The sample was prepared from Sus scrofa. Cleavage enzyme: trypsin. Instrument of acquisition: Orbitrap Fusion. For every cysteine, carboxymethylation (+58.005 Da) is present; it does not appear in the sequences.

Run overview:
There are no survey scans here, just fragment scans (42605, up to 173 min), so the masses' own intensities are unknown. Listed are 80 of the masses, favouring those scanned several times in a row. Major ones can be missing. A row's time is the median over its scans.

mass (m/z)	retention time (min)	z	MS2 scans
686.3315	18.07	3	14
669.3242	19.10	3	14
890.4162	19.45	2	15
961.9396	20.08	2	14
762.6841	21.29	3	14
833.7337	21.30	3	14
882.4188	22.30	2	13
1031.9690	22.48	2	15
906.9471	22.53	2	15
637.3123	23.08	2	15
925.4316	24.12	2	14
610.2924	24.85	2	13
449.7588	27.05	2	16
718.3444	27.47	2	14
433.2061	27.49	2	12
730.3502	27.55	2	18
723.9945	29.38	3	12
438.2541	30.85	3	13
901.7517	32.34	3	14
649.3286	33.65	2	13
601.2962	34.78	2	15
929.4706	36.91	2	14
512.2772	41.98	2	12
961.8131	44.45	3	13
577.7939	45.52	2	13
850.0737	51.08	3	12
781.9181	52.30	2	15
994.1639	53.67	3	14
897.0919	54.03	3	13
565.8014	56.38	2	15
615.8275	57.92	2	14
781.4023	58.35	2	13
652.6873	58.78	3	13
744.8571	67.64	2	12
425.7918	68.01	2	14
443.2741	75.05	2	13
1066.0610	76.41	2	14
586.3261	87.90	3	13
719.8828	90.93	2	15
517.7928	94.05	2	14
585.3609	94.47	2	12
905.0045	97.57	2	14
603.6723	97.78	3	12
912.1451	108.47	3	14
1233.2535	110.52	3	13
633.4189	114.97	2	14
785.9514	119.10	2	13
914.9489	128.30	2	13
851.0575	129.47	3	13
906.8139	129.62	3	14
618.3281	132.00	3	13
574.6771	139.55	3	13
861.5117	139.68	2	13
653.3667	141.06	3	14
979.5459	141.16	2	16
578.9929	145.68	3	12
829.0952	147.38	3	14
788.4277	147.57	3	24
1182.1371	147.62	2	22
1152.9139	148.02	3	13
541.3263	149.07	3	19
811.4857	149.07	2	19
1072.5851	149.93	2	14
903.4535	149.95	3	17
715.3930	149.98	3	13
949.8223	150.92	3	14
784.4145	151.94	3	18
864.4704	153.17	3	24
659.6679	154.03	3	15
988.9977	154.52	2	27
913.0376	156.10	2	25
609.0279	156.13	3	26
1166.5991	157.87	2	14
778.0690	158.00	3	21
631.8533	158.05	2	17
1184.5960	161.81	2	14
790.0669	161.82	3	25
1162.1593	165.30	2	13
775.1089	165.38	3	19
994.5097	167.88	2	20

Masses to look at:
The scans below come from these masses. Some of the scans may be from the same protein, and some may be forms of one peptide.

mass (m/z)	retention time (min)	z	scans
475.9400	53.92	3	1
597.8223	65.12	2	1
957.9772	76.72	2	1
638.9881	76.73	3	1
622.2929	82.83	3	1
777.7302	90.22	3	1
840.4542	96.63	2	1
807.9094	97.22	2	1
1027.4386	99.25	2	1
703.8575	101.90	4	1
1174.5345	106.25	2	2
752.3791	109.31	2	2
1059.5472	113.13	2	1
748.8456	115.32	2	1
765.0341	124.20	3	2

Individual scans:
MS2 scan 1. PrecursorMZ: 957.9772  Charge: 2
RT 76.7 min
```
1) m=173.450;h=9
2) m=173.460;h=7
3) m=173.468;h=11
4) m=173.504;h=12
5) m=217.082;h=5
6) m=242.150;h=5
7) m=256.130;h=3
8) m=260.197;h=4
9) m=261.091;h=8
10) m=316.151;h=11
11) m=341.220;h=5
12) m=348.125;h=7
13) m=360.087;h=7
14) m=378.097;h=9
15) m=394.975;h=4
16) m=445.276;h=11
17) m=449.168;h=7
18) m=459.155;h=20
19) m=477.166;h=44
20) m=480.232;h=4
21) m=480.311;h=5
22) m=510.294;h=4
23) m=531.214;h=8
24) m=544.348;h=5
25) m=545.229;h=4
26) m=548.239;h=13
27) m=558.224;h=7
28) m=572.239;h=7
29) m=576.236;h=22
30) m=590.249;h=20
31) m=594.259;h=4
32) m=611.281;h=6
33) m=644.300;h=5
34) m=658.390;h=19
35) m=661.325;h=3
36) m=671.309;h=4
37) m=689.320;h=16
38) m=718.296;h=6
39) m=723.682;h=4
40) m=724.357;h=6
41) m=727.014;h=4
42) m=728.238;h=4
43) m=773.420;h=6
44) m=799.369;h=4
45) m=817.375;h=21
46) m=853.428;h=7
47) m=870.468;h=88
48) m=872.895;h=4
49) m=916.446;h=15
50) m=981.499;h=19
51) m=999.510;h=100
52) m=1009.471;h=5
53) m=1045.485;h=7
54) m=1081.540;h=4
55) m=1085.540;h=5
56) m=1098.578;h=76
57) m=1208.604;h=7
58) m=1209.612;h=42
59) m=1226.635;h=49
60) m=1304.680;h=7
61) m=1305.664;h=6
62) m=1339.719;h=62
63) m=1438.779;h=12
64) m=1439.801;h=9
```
Best candidate: VCSEVLQVEPDNVNALK (99%)
Assignments: 260.197 y2, 445.276 y4, 544.348 y5, 658.390 y6, 773.420 y7, 870.468 y8, 999.510 y9, 1098.578 y10, 1226.635 y11, 1339.719 y12, 1438.779 y13, 261.091 b2, 348.125 b3, 477.166 b4, 576.236 b5, 689.320 b6, 817.375 b7, 916.446 b8, 1045.485 b9, 981.499 y9-H2O, 1081.540 y10-NH3, 1209.612 y11-NH3, 459.155 b4-H2O, 558.224 b5-H2O, 671.309 b6-H2O, 799.369 b7-H2O, 449.168 a4, 548.239 a5, 661.325 a6, 217.082 internal-SE, 242.150 internal-LQ, 316.151 internal-SEV, 341.220 internal-VLQ, 360.087 internal-CSE-H2O, 378.097 internal-CSE, 611.281 internal-PDNVNA

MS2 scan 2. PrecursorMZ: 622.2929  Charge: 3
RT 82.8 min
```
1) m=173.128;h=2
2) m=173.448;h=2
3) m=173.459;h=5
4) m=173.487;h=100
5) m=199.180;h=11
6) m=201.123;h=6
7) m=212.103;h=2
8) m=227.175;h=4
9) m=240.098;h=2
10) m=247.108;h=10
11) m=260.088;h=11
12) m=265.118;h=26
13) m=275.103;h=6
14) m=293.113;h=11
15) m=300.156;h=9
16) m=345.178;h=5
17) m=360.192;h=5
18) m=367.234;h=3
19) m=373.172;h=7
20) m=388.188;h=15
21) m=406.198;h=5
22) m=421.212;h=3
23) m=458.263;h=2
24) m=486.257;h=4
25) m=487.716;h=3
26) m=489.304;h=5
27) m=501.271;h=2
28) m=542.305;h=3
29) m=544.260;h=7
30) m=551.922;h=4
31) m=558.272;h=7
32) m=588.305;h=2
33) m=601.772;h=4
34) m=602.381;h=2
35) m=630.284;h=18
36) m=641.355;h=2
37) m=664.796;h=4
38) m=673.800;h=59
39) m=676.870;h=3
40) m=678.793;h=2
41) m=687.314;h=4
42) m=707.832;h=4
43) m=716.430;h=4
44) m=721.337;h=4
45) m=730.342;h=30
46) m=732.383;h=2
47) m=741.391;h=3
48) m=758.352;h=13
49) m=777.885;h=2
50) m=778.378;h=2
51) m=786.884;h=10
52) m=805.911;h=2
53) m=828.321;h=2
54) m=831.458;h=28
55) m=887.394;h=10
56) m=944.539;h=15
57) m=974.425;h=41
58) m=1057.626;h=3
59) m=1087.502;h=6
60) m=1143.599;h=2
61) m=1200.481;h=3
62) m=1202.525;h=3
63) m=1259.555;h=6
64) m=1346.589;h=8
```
Best candidate: EYLLSGDISEAEHCLK (99%)
Assignments: 421.212 y3, 558.272 y4, 687.314 y5, 758.352 y6, 887.394 y7, 974.425 y8, 487.716 y8²⁺, 1087.502 y9, 544.260 y9²⁺, 601.772 y10²⁺, 1259.555 y11, 630.284 y11²⁺, 1346.589 y12, 673.800 y12²⁺, 730.342 y13²⁺, 786.884 y14²⁺, 293.113 b2, 406.198 b3, 664.796 y12-H2O²⁺, 721.337 y13-H2O²⁺, 777.885 y14-H2O²⁺, 275.103 b2-H2O, 388.188 b3-H2O, 501.271 b4-H2O, 588.305 b5-H2O, 265.118 a2, 173.128 internal-LS-CO, 199.180 internal-LL-CO, 201.123 internal-LS, 227.175 internal-LL, 260.088 internal-SGD, 373.172 internal-LSGD

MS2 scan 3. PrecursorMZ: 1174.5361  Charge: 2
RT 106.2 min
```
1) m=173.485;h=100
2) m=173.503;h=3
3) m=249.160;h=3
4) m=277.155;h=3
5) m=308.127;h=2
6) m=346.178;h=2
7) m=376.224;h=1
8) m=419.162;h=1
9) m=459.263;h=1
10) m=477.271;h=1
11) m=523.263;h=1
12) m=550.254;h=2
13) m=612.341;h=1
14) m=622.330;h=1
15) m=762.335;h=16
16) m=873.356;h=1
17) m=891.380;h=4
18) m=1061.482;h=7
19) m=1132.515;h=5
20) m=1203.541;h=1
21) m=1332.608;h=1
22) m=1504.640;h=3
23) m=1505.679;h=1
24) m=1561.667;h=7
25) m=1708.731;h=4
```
Best candidate: LYVTYFGGDEAAGLEPDLECK (99%)
Assignments: 308.127 y2, 550.254 y4, 762.335 y6, 891.380 y7, 1061.482 y9, 1132.515 y10, 1203.541 y11, 1332.608 y12, 1504.640 y14, 1561.667 y15, 1708.731 y16, 277.155 b2, 376.224 b3, 477.271 b4, 419.162 y3-H2O, 873.356 y7-H2O, 459.263 b4-H2O, 622.330 b5-H2O, 249.160 a2

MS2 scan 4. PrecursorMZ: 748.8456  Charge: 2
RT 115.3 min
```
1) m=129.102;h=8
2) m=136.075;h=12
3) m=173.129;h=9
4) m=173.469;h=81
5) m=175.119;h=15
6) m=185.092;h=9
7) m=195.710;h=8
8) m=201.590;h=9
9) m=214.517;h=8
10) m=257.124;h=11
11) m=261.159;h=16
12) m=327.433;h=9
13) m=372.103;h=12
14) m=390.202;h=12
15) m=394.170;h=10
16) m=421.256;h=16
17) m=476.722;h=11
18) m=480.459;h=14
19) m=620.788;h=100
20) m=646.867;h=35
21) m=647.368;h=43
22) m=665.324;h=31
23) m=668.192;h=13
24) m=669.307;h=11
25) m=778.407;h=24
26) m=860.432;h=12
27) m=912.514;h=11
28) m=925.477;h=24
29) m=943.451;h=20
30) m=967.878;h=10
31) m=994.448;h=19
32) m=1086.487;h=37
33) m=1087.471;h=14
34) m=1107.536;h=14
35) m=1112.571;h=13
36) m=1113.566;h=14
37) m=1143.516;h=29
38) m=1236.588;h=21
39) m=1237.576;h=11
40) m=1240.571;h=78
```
Best candidate: AANPGCFLEDFVR (99%)
Assignments: 175.119 y1, 421.256 y3, 665.324 y5, 778.407 y6, 925.477 y7, 1086.487 y8, 1143.516 y9, 1240.571 y10, 620.788 y10²⁺, 257.124 b3, 394.170 b5-NH3, 261.159 internal-FL, 390.202 internal-FLE

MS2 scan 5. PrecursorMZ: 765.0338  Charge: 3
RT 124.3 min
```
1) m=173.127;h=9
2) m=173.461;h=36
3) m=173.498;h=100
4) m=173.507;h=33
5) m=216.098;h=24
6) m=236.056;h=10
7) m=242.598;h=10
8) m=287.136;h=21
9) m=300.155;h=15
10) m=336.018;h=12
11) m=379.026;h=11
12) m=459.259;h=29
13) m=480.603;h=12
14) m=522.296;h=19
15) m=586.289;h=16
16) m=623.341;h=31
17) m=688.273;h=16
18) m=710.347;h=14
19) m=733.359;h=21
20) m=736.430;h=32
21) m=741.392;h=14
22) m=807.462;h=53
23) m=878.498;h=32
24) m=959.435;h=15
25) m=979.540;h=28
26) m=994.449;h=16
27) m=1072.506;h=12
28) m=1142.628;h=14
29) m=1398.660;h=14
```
Best candidate: SQALDAFESSDYTAAITFLDK (99%)
Assignments: 522.296 y4, 623.341 y5, 736.430 y6, 807.462 y7, 878.498 y8, 979.540 y9, 1142.628 y10, 216.098 b2, 287.136 b3, 586.289 b6, 733.359 b7, 300.155 internal-ALD

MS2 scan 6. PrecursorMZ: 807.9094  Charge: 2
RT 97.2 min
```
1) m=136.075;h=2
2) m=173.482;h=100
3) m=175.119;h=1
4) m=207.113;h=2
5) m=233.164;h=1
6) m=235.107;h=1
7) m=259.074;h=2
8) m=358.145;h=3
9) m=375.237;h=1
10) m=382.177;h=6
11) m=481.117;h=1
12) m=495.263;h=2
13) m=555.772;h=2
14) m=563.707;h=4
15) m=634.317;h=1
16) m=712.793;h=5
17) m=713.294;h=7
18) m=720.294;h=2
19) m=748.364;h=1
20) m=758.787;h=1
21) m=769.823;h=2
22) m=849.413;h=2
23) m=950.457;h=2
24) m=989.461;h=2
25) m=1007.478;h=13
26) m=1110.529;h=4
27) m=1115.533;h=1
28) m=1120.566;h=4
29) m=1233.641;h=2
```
Best candidate: SFFLLGTTNSGDLSR (99%)
Assignments: 175.119 y1, 375.237 y3, 634.317 y6, 748.364 y7, 849.413 y8, 950.457 y9, 1007.478 y10, 1120.566 y11, 1233.641 y12, 235.107 b2, 382.177 b3, 495.263 b4, 989.461 y10-H2O, 207.113 a2

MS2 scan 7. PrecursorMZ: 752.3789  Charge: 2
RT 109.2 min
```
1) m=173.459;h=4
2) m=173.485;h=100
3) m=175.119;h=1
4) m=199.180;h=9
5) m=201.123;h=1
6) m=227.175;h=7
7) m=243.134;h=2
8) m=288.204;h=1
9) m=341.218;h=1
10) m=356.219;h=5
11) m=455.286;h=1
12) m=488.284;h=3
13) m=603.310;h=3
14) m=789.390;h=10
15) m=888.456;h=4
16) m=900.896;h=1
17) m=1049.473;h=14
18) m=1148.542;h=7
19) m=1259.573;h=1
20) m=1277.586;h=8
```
Best candidate: ILEVCVWDAELR (99%)
Assignments: 175.119 y1, 288.204 y2, 488.284 y4, 603.310 y5, 789.390 y6, 888.456 y7, 1049.473 y8, 1148.542 y9, 1277.586 y10, 227.175 b2, 356.219 b3, 455.286 b4, 1259.573 y10-H2O, 199.180 a2, 243.134 internal-LE

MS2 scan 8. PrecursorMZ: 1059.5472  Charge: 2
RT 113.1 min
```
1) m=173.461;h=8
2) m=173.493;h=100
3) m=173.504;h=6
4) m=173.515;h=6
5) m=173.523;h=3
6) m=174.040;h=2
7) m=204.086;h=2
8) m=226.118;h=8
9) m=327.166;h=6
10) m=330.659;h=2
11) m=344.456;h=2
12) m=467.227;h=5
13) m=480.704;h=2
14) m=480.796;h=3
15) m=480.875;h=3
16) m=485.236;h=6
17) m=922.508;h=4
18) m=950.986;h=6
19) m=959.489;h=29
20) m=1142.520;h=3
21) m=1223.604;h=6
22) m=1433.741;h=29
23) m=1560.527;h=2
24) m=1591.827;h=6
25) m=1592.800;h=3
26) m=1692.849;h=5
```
Best candidate: TVPQTSAPIWDESASFLIR (90%)
Assignments: 922.508 y8, 1223.604 y10, 1433.741 y12, 1591.827 y14, 1692.849 y15, 959.489 y17²⁺, 950.986 y17-NH3²⁺, 327.166 internal-PQT, 485.236 internal-PQTSA

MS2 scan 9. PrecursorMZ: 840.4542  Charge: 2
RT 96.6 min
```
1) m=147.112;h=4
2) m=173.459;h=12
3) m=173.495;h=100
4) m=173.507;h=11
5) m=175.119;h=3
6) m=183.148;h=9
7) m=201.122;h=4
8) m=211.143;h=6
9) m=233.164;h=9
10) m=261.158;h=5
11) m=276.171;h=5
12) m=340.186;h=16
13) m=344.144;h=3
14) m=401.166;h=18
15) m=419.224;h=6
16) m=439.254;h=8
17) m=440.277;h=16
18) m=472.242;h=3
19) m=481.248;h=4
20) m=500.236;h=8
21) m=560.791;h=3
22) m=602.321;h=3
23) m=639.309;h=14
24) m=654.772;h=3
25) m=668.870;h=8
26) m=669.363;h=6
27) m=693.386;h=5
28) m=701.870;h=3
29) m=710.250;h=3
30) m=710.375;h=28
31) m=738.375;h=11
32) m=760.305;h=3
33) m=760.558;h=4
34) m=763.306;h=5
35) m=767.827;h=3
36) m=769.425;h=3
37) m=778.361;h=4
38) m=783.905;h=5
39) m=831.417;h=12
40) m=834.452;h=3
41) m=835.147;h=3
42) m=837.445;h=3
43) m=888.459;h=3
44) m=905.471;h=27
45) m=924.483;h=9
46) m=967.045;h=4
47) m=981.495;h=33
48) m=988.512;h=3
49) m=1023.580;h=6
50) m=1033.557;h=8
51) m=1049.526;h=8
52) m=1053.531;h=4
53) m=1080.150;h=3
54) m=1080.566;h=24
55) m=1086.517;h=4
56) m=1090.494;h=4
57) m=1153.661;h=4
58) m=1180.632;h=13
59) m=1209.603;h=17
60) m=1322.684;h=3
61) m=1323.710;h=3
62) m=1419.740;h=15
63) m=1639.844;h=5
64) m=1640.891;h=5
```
Best candidate: IFPLEVGSVVGYSGQK (99%)
Assignments: 147.112 y1, 419.224 y4, 639.309 y6, 738.375 y7, 837.445 y8, 924.483 y9, 981.495 y10, 1080.566 y11, 1209.603 y12, 1322.684 y13, 1419.740 y14, 710.375 y14²⁺, 783.905 y15²⁺, 261.158 b2, 701.870 y14-NH3²⁺, 1023.580 b10-H2O, 233.164 a2, 340.186 internal-PLE, 439.254 internal-PLEV

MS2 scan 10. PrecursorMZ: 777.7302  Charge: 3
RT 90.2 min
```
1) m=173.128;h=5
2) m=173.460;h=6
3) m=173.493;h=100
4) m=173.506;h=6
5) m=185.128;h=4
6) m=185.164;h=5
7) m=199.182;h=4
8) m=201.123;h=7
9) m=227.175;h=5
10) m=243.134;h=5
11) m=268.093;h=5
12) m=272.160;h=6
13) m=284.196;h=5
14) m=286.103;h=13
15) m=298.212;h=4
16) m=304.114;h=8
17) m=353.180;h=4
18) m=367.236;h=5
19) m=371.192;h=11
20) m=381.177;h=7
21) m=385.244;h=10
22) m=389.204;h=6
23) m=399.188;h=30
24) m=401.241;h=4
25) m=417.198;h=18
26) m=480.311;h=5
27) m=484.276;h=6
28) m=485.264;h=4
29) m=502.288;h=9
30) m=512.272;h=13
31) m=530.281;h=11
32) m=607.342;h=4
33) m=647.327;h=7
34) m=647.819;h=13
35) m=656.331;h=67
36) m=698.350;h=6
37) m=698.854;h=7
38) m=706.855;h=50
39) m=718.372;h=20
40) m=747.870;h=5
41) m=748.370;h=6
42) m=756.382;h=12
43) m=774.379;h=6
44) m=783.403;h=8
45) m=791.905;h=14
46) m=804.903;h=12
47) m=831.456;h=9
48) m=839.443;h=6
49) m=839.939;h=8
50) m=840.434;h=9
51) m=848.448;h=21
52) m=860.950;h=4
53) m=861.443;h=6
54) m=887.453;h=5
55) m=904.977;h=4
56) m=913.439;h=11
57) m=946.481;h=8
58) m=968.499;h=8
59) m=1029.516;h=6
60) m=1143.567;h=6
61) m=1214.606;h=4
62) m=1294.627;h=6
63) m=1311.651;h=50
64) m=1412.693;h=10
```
Best candidate: unidentified

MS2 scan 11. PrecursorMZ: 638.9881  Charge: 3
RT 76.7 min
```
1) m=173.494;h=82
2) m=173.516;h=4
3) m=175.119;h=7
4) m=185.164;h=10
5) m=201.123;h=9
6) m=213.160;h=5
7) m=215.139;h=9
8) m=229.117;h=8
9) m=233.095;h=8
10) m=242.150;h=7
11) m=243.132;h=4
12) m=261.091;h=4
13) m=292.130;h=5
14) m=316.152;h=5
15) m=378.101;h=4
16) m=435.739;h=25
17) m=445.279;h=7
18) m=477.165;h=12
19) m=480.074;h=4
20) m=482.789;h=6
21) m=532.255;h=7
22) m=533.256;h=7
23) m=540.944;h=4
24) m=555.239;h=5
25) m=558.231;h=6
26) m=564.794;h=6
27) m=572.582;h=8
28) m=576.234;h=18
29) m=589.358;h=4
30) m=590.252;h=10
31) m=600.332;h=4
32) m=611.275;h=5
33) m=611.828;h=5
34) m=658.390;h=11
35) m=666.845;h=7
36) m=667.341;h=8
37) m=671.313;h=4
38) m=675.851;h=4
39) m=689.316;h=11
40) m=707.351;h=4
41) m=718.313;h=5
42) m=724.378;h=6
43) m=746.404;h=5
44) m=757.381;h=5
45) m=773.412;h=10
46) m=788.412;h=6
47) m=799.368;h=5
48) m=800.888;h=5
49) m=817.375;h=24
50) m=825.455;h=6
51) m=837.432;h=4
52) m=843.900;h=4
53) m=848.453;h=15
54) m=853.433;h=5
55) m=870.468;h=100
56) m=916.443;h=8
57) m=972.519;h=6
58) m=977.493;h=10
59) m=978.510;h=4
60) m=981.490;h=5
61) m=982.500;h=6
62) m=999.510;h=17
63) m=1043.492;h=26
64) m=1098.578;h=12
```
Same neutral mass as scan 1, in a different charge state and at about the same time. Shared peaks include that scan's b7, b8, y4, y6, y7, y8, y9 and y10.
Best candidate: VCSEVLQVEPDNVNALK (99%)
Assignments: 445.279 y4, 658.390 y6, 773.412 y7, 870.468 y8, 435.739 y8²⁺, 999.510 y9, 1098.578 y10, 261.091 b2, 477.165 b4, 576.234 b5, 689.316 b6, 817.375 b7, 916.443 b8, 853.433 y8-NH3, 981.490 y9-H2O, 671.313 b6-H2O, 799.368 b7-H2O, 233.095 a2, 185.164 internal-VL-CO, 201.123 internal-EV-CO, 213.160 internal-VL, 229.117 internal-EV, 242.150 internal-LQ, 316.152 internal-SEV, 611.275 internal-PDNVNA

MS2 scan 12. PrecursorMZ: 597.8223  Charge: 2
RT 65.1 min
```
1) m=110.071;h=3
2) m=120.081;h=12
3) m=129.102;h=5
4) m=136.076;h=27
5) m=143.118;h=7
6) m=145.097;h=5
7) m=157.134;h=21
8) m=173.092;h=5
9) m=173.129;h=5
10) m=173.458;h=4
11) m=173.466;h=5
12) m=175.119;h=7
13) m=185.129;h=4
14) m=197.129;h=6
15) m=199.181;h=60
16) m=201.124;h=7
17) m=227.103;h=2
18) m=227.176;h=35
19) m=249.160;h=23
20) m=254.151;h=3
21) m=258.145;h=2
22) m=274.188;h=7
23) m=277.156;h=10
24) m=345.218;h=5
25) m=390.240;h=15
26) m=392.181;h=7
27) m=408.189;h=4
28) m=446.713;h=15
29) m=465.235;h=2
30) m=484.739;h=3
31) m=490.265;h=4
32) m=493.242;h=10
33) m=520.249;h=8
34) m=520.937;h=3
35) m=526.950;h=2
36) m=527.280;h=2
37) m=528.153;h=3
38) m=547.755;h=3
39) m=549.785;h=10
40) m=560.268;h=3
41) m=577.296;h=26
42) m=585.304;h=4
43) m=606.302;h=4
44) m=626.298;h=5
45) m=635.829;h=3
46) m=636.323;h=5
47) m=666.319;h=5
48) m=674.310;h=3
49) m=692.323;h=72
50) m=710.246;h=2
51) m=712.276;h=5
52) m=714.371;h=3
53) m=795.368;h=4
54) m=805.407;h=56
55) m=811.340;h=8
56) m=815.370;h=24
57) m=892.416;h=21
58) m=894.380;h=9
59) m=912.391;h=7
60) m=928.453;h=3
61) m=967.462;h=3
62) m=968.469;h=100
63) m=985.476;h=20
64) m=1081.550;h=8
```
Best candidate: LLYLDSSEVR (99%)
Assignments: 175.119 y1, 274.188 y2, 490.265 y4, 577.296 y5, 692.323 y6, 805.407 y7, 968.469 y8, 484.739 y8²⁺, 1081.550 y9, 227.176 b2, 390.240 b3, 560.268 y5-NH3, 674.310 y6-H2O, 199.181 a2, 249.160 internal-LY-CO, 277.156 internal-LY, 392.181 internal-YLD, 136.076 immonium Y

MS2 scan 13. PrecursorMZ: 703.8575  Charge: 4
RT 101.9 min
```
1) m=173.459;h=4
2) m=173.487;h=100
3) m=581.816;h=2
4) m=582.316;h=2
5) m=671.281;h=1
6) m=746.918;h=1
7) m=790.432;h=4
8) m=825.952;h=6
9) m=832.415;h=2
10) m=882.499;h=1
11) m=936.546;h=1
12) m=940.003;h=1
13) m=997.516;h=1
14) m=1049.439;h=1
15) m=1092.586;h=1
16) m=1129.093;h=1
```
Best candidate: ETDLVNFDDIASSENLLHLTANRPK (90%)
Assignments: 936.546 y8, 746.918 y13²⁺, 790.432 y14²⁺, 825.952 y15²⁺, 882.499 y16²⁺, 940.003 y17²⁺, 997.516 y18²⁺, 1049.439 b9

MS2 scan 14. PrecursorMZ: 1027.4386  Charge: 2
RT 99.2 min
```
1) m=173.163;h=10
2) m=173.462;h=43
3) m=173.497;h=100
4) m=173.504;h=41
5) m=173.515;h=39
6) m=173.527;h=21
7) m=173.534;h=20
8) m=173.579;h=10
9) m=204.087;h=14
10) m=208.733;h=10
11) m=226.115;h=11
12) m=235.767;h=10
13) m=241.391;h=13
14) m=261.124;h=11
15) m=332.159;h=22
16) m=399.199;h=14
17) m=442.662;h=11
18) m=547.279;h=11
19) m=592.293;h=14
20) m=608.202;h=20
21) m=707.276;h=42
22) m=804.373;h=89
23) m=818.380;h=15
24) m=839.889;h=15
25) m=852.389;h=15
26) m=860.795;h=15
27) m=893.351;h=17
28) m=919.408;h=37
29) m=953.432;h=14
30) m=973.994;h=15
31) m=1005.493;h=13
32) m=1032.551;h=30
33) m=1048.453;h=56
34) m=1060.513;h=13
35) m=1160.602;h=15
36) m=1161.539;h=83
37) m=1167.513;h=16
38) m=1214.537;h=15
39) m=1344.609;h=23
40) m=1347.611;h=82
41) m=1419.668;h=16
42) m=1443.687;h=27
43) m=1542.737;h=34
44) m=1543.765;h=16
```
Best candidate: VCDPYAWLEDPDSEQTK (90%)
Assignments: 592.293 y5, 804.373 y7, 919.408 y8, 1048.453 y9, 1161.539 y10, 1347.611 y11, 839.889 y14²⁺, 707.276 b6, 893.351 b7
Probable co-eluting peptide: GAQAAIVVYDITNEESFAR/2 at m/z 1027.51, with 399.199 b5, 852.389 y7, 953.432 y8, 1344.609 y11, 1443.687 y12

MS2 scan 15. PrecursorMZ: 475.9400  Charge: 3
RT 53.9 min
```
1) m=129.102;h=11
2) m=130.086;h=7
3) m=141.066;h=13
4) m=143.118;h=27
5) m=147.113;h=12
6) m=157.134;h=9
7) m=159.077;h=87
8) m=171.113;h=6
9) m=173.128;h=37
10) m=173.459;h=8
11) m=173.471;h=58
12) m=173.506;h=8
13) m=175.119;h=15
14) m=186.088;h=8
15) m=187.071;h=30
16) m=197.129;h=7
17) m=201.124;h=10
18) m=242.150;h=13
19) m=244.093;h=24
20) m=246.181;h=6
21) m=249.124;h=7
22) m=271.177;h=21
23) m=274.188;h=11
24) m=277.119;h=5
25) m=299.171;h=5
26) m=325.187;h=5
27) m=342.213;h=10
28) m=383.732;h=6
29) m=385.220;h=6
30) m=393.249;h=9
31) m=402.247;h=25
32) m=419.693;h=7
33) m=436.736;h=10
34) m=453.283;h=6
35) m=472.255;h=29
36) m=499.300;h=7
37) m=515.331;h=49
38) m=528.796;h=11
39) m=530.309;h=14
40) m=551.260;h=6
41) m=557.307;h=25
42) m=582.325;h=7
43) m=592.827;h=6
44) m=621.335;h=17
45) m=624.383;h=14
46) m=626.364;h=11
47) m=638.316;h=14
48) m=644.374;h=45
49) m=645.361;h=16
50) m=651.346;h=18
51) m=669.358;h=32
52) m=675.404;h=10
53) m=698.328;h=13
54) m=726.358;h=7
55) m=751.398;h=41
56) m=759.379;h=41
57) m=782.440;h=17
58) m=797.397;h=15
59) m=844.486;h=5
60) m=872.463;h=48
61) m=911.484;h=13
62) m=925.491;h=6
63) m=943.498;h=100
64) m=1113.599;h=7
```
Best candidate: KPNIESLELQVR (99%)
Assignments: 175.119 y1, 274.188 y2, 402.247 y3, 515.331 y4, 644.374 y5, 844.486 y7, 453.283 b4, 582.325 b5, 669.358 b6, 782.440 b7, 911.484 b8, 385.220 y3-NH3, 626.364 y5-H2O, 651.346 b6-H2O, 325.187 internal-PNI

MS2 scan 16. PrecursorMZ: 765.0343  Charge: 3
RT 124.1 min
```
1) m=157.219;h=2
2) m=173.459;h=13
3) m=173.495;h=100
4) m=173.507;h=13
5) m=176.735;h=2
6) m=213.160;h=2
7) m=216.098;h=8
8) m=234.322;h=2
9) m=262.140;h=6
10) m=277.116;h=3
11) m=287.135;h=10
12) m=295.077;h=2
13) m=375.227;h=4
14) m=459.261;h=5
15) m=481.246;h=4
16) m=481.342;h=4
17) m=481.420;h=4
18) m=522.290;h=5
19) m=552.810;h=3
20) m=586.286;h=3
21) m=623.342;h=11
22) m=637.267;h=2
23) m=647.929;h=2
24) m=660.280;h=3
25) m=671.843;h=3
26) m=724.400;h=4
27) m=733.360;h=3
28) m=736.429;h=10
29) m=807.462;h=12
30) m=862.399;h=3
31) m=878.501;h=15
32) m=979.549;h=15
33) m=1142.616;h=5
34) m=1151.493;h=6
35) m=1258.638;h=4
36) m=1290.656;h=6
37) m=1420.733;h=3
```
The same precursor as scan 5 and at about the same time. Recurring here: scan 5's b7, y4, y5, y6, y7, y8, y9 and y10.
Best candidate: SQALDAFESSDYTAAITFLDK (99%)
Assignments: 262.140 y2, 375.227 y3, 522.290 y4, 623.342 y5, 736.429 y6, 807.462 y7, 878.501 y8, 979.549 y9, 1142.616 y10, 216.098 b2, 287.135 b3, 586.286 b6, 733.360 b7, 862.399 b8, 1151.493 b11

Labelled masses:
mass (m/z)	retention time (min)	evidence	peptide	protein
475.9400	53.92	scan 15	KPNIESLELQVR	Extended synaptotagmin-1 (A0A4X1W947)
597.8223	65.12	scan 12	LLYLDSSEVR	Extended synaptotagmin-1 (A0A4X1W947)
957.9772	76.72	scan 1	VCSEVLQVEPDNVNALK	DnaJ homolog subfamily C member 3 (A0A8D0P7N9)
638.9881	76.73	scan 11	VCSEVLQVEPDNVNALK	DnaJ homolog subfamily C member 3 (A0A8D0P7N9)
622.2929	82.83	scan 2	EYLLSGDISEAEHCLK	PDCD4
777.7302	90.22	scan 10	unknown	-
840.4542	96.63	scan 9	IFPLEVGSVVGYSGQK	PREP
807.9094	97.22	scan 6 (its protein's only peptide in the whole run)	SFFLLGTTNSGDLSR	B3GALT5 (rests on one peptide)
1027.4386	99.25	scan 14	VCDPYAWLEDPDSEQTK	PREP
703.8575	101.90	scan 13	ETDLVNFDDIASSENLLHLTANRPK	CD2AP
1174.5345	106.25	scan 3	LYVTYFGGDEAAGLEPDLECK	AARS
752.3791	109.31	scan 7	ILEVCVWDAELR	DnaJ homolog subfamily C member 3 (A0A8D0P7N9)
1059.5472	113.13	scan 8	TVPQTSAPIWDESASFLIR	Extended synaptotagmin-1 (A0A4X1W947)
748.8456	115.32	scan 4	AANPGCFLEDFVR	RAB3GAP1
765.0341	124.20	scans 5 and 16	SQALDAFESSDYTAAITFLDK	DnaJ homolog subfamily C member 3 (A0A8D0P7N9)

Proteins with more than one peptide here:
- Scans 1, 5, 7, 11 and 16: 3 peptides of DnaJ homolog subfamily C member 3 (A0A8D0P7N9). These scans cover residues 165-197 and 334-350 of its 511 residues.
- Scans 8, 12 and 15: 3 peptides of Extended synaptotagmin-1 (A0A4X1W947). These scans cover residues 603-612 and 844-874 of its 1109 residues.
- Scans 9 and 14: 2 peptides of Prolyl endopeptidase (PREP, P23687). These scans cover residues 24-40 and 374-389 of its 710 residues.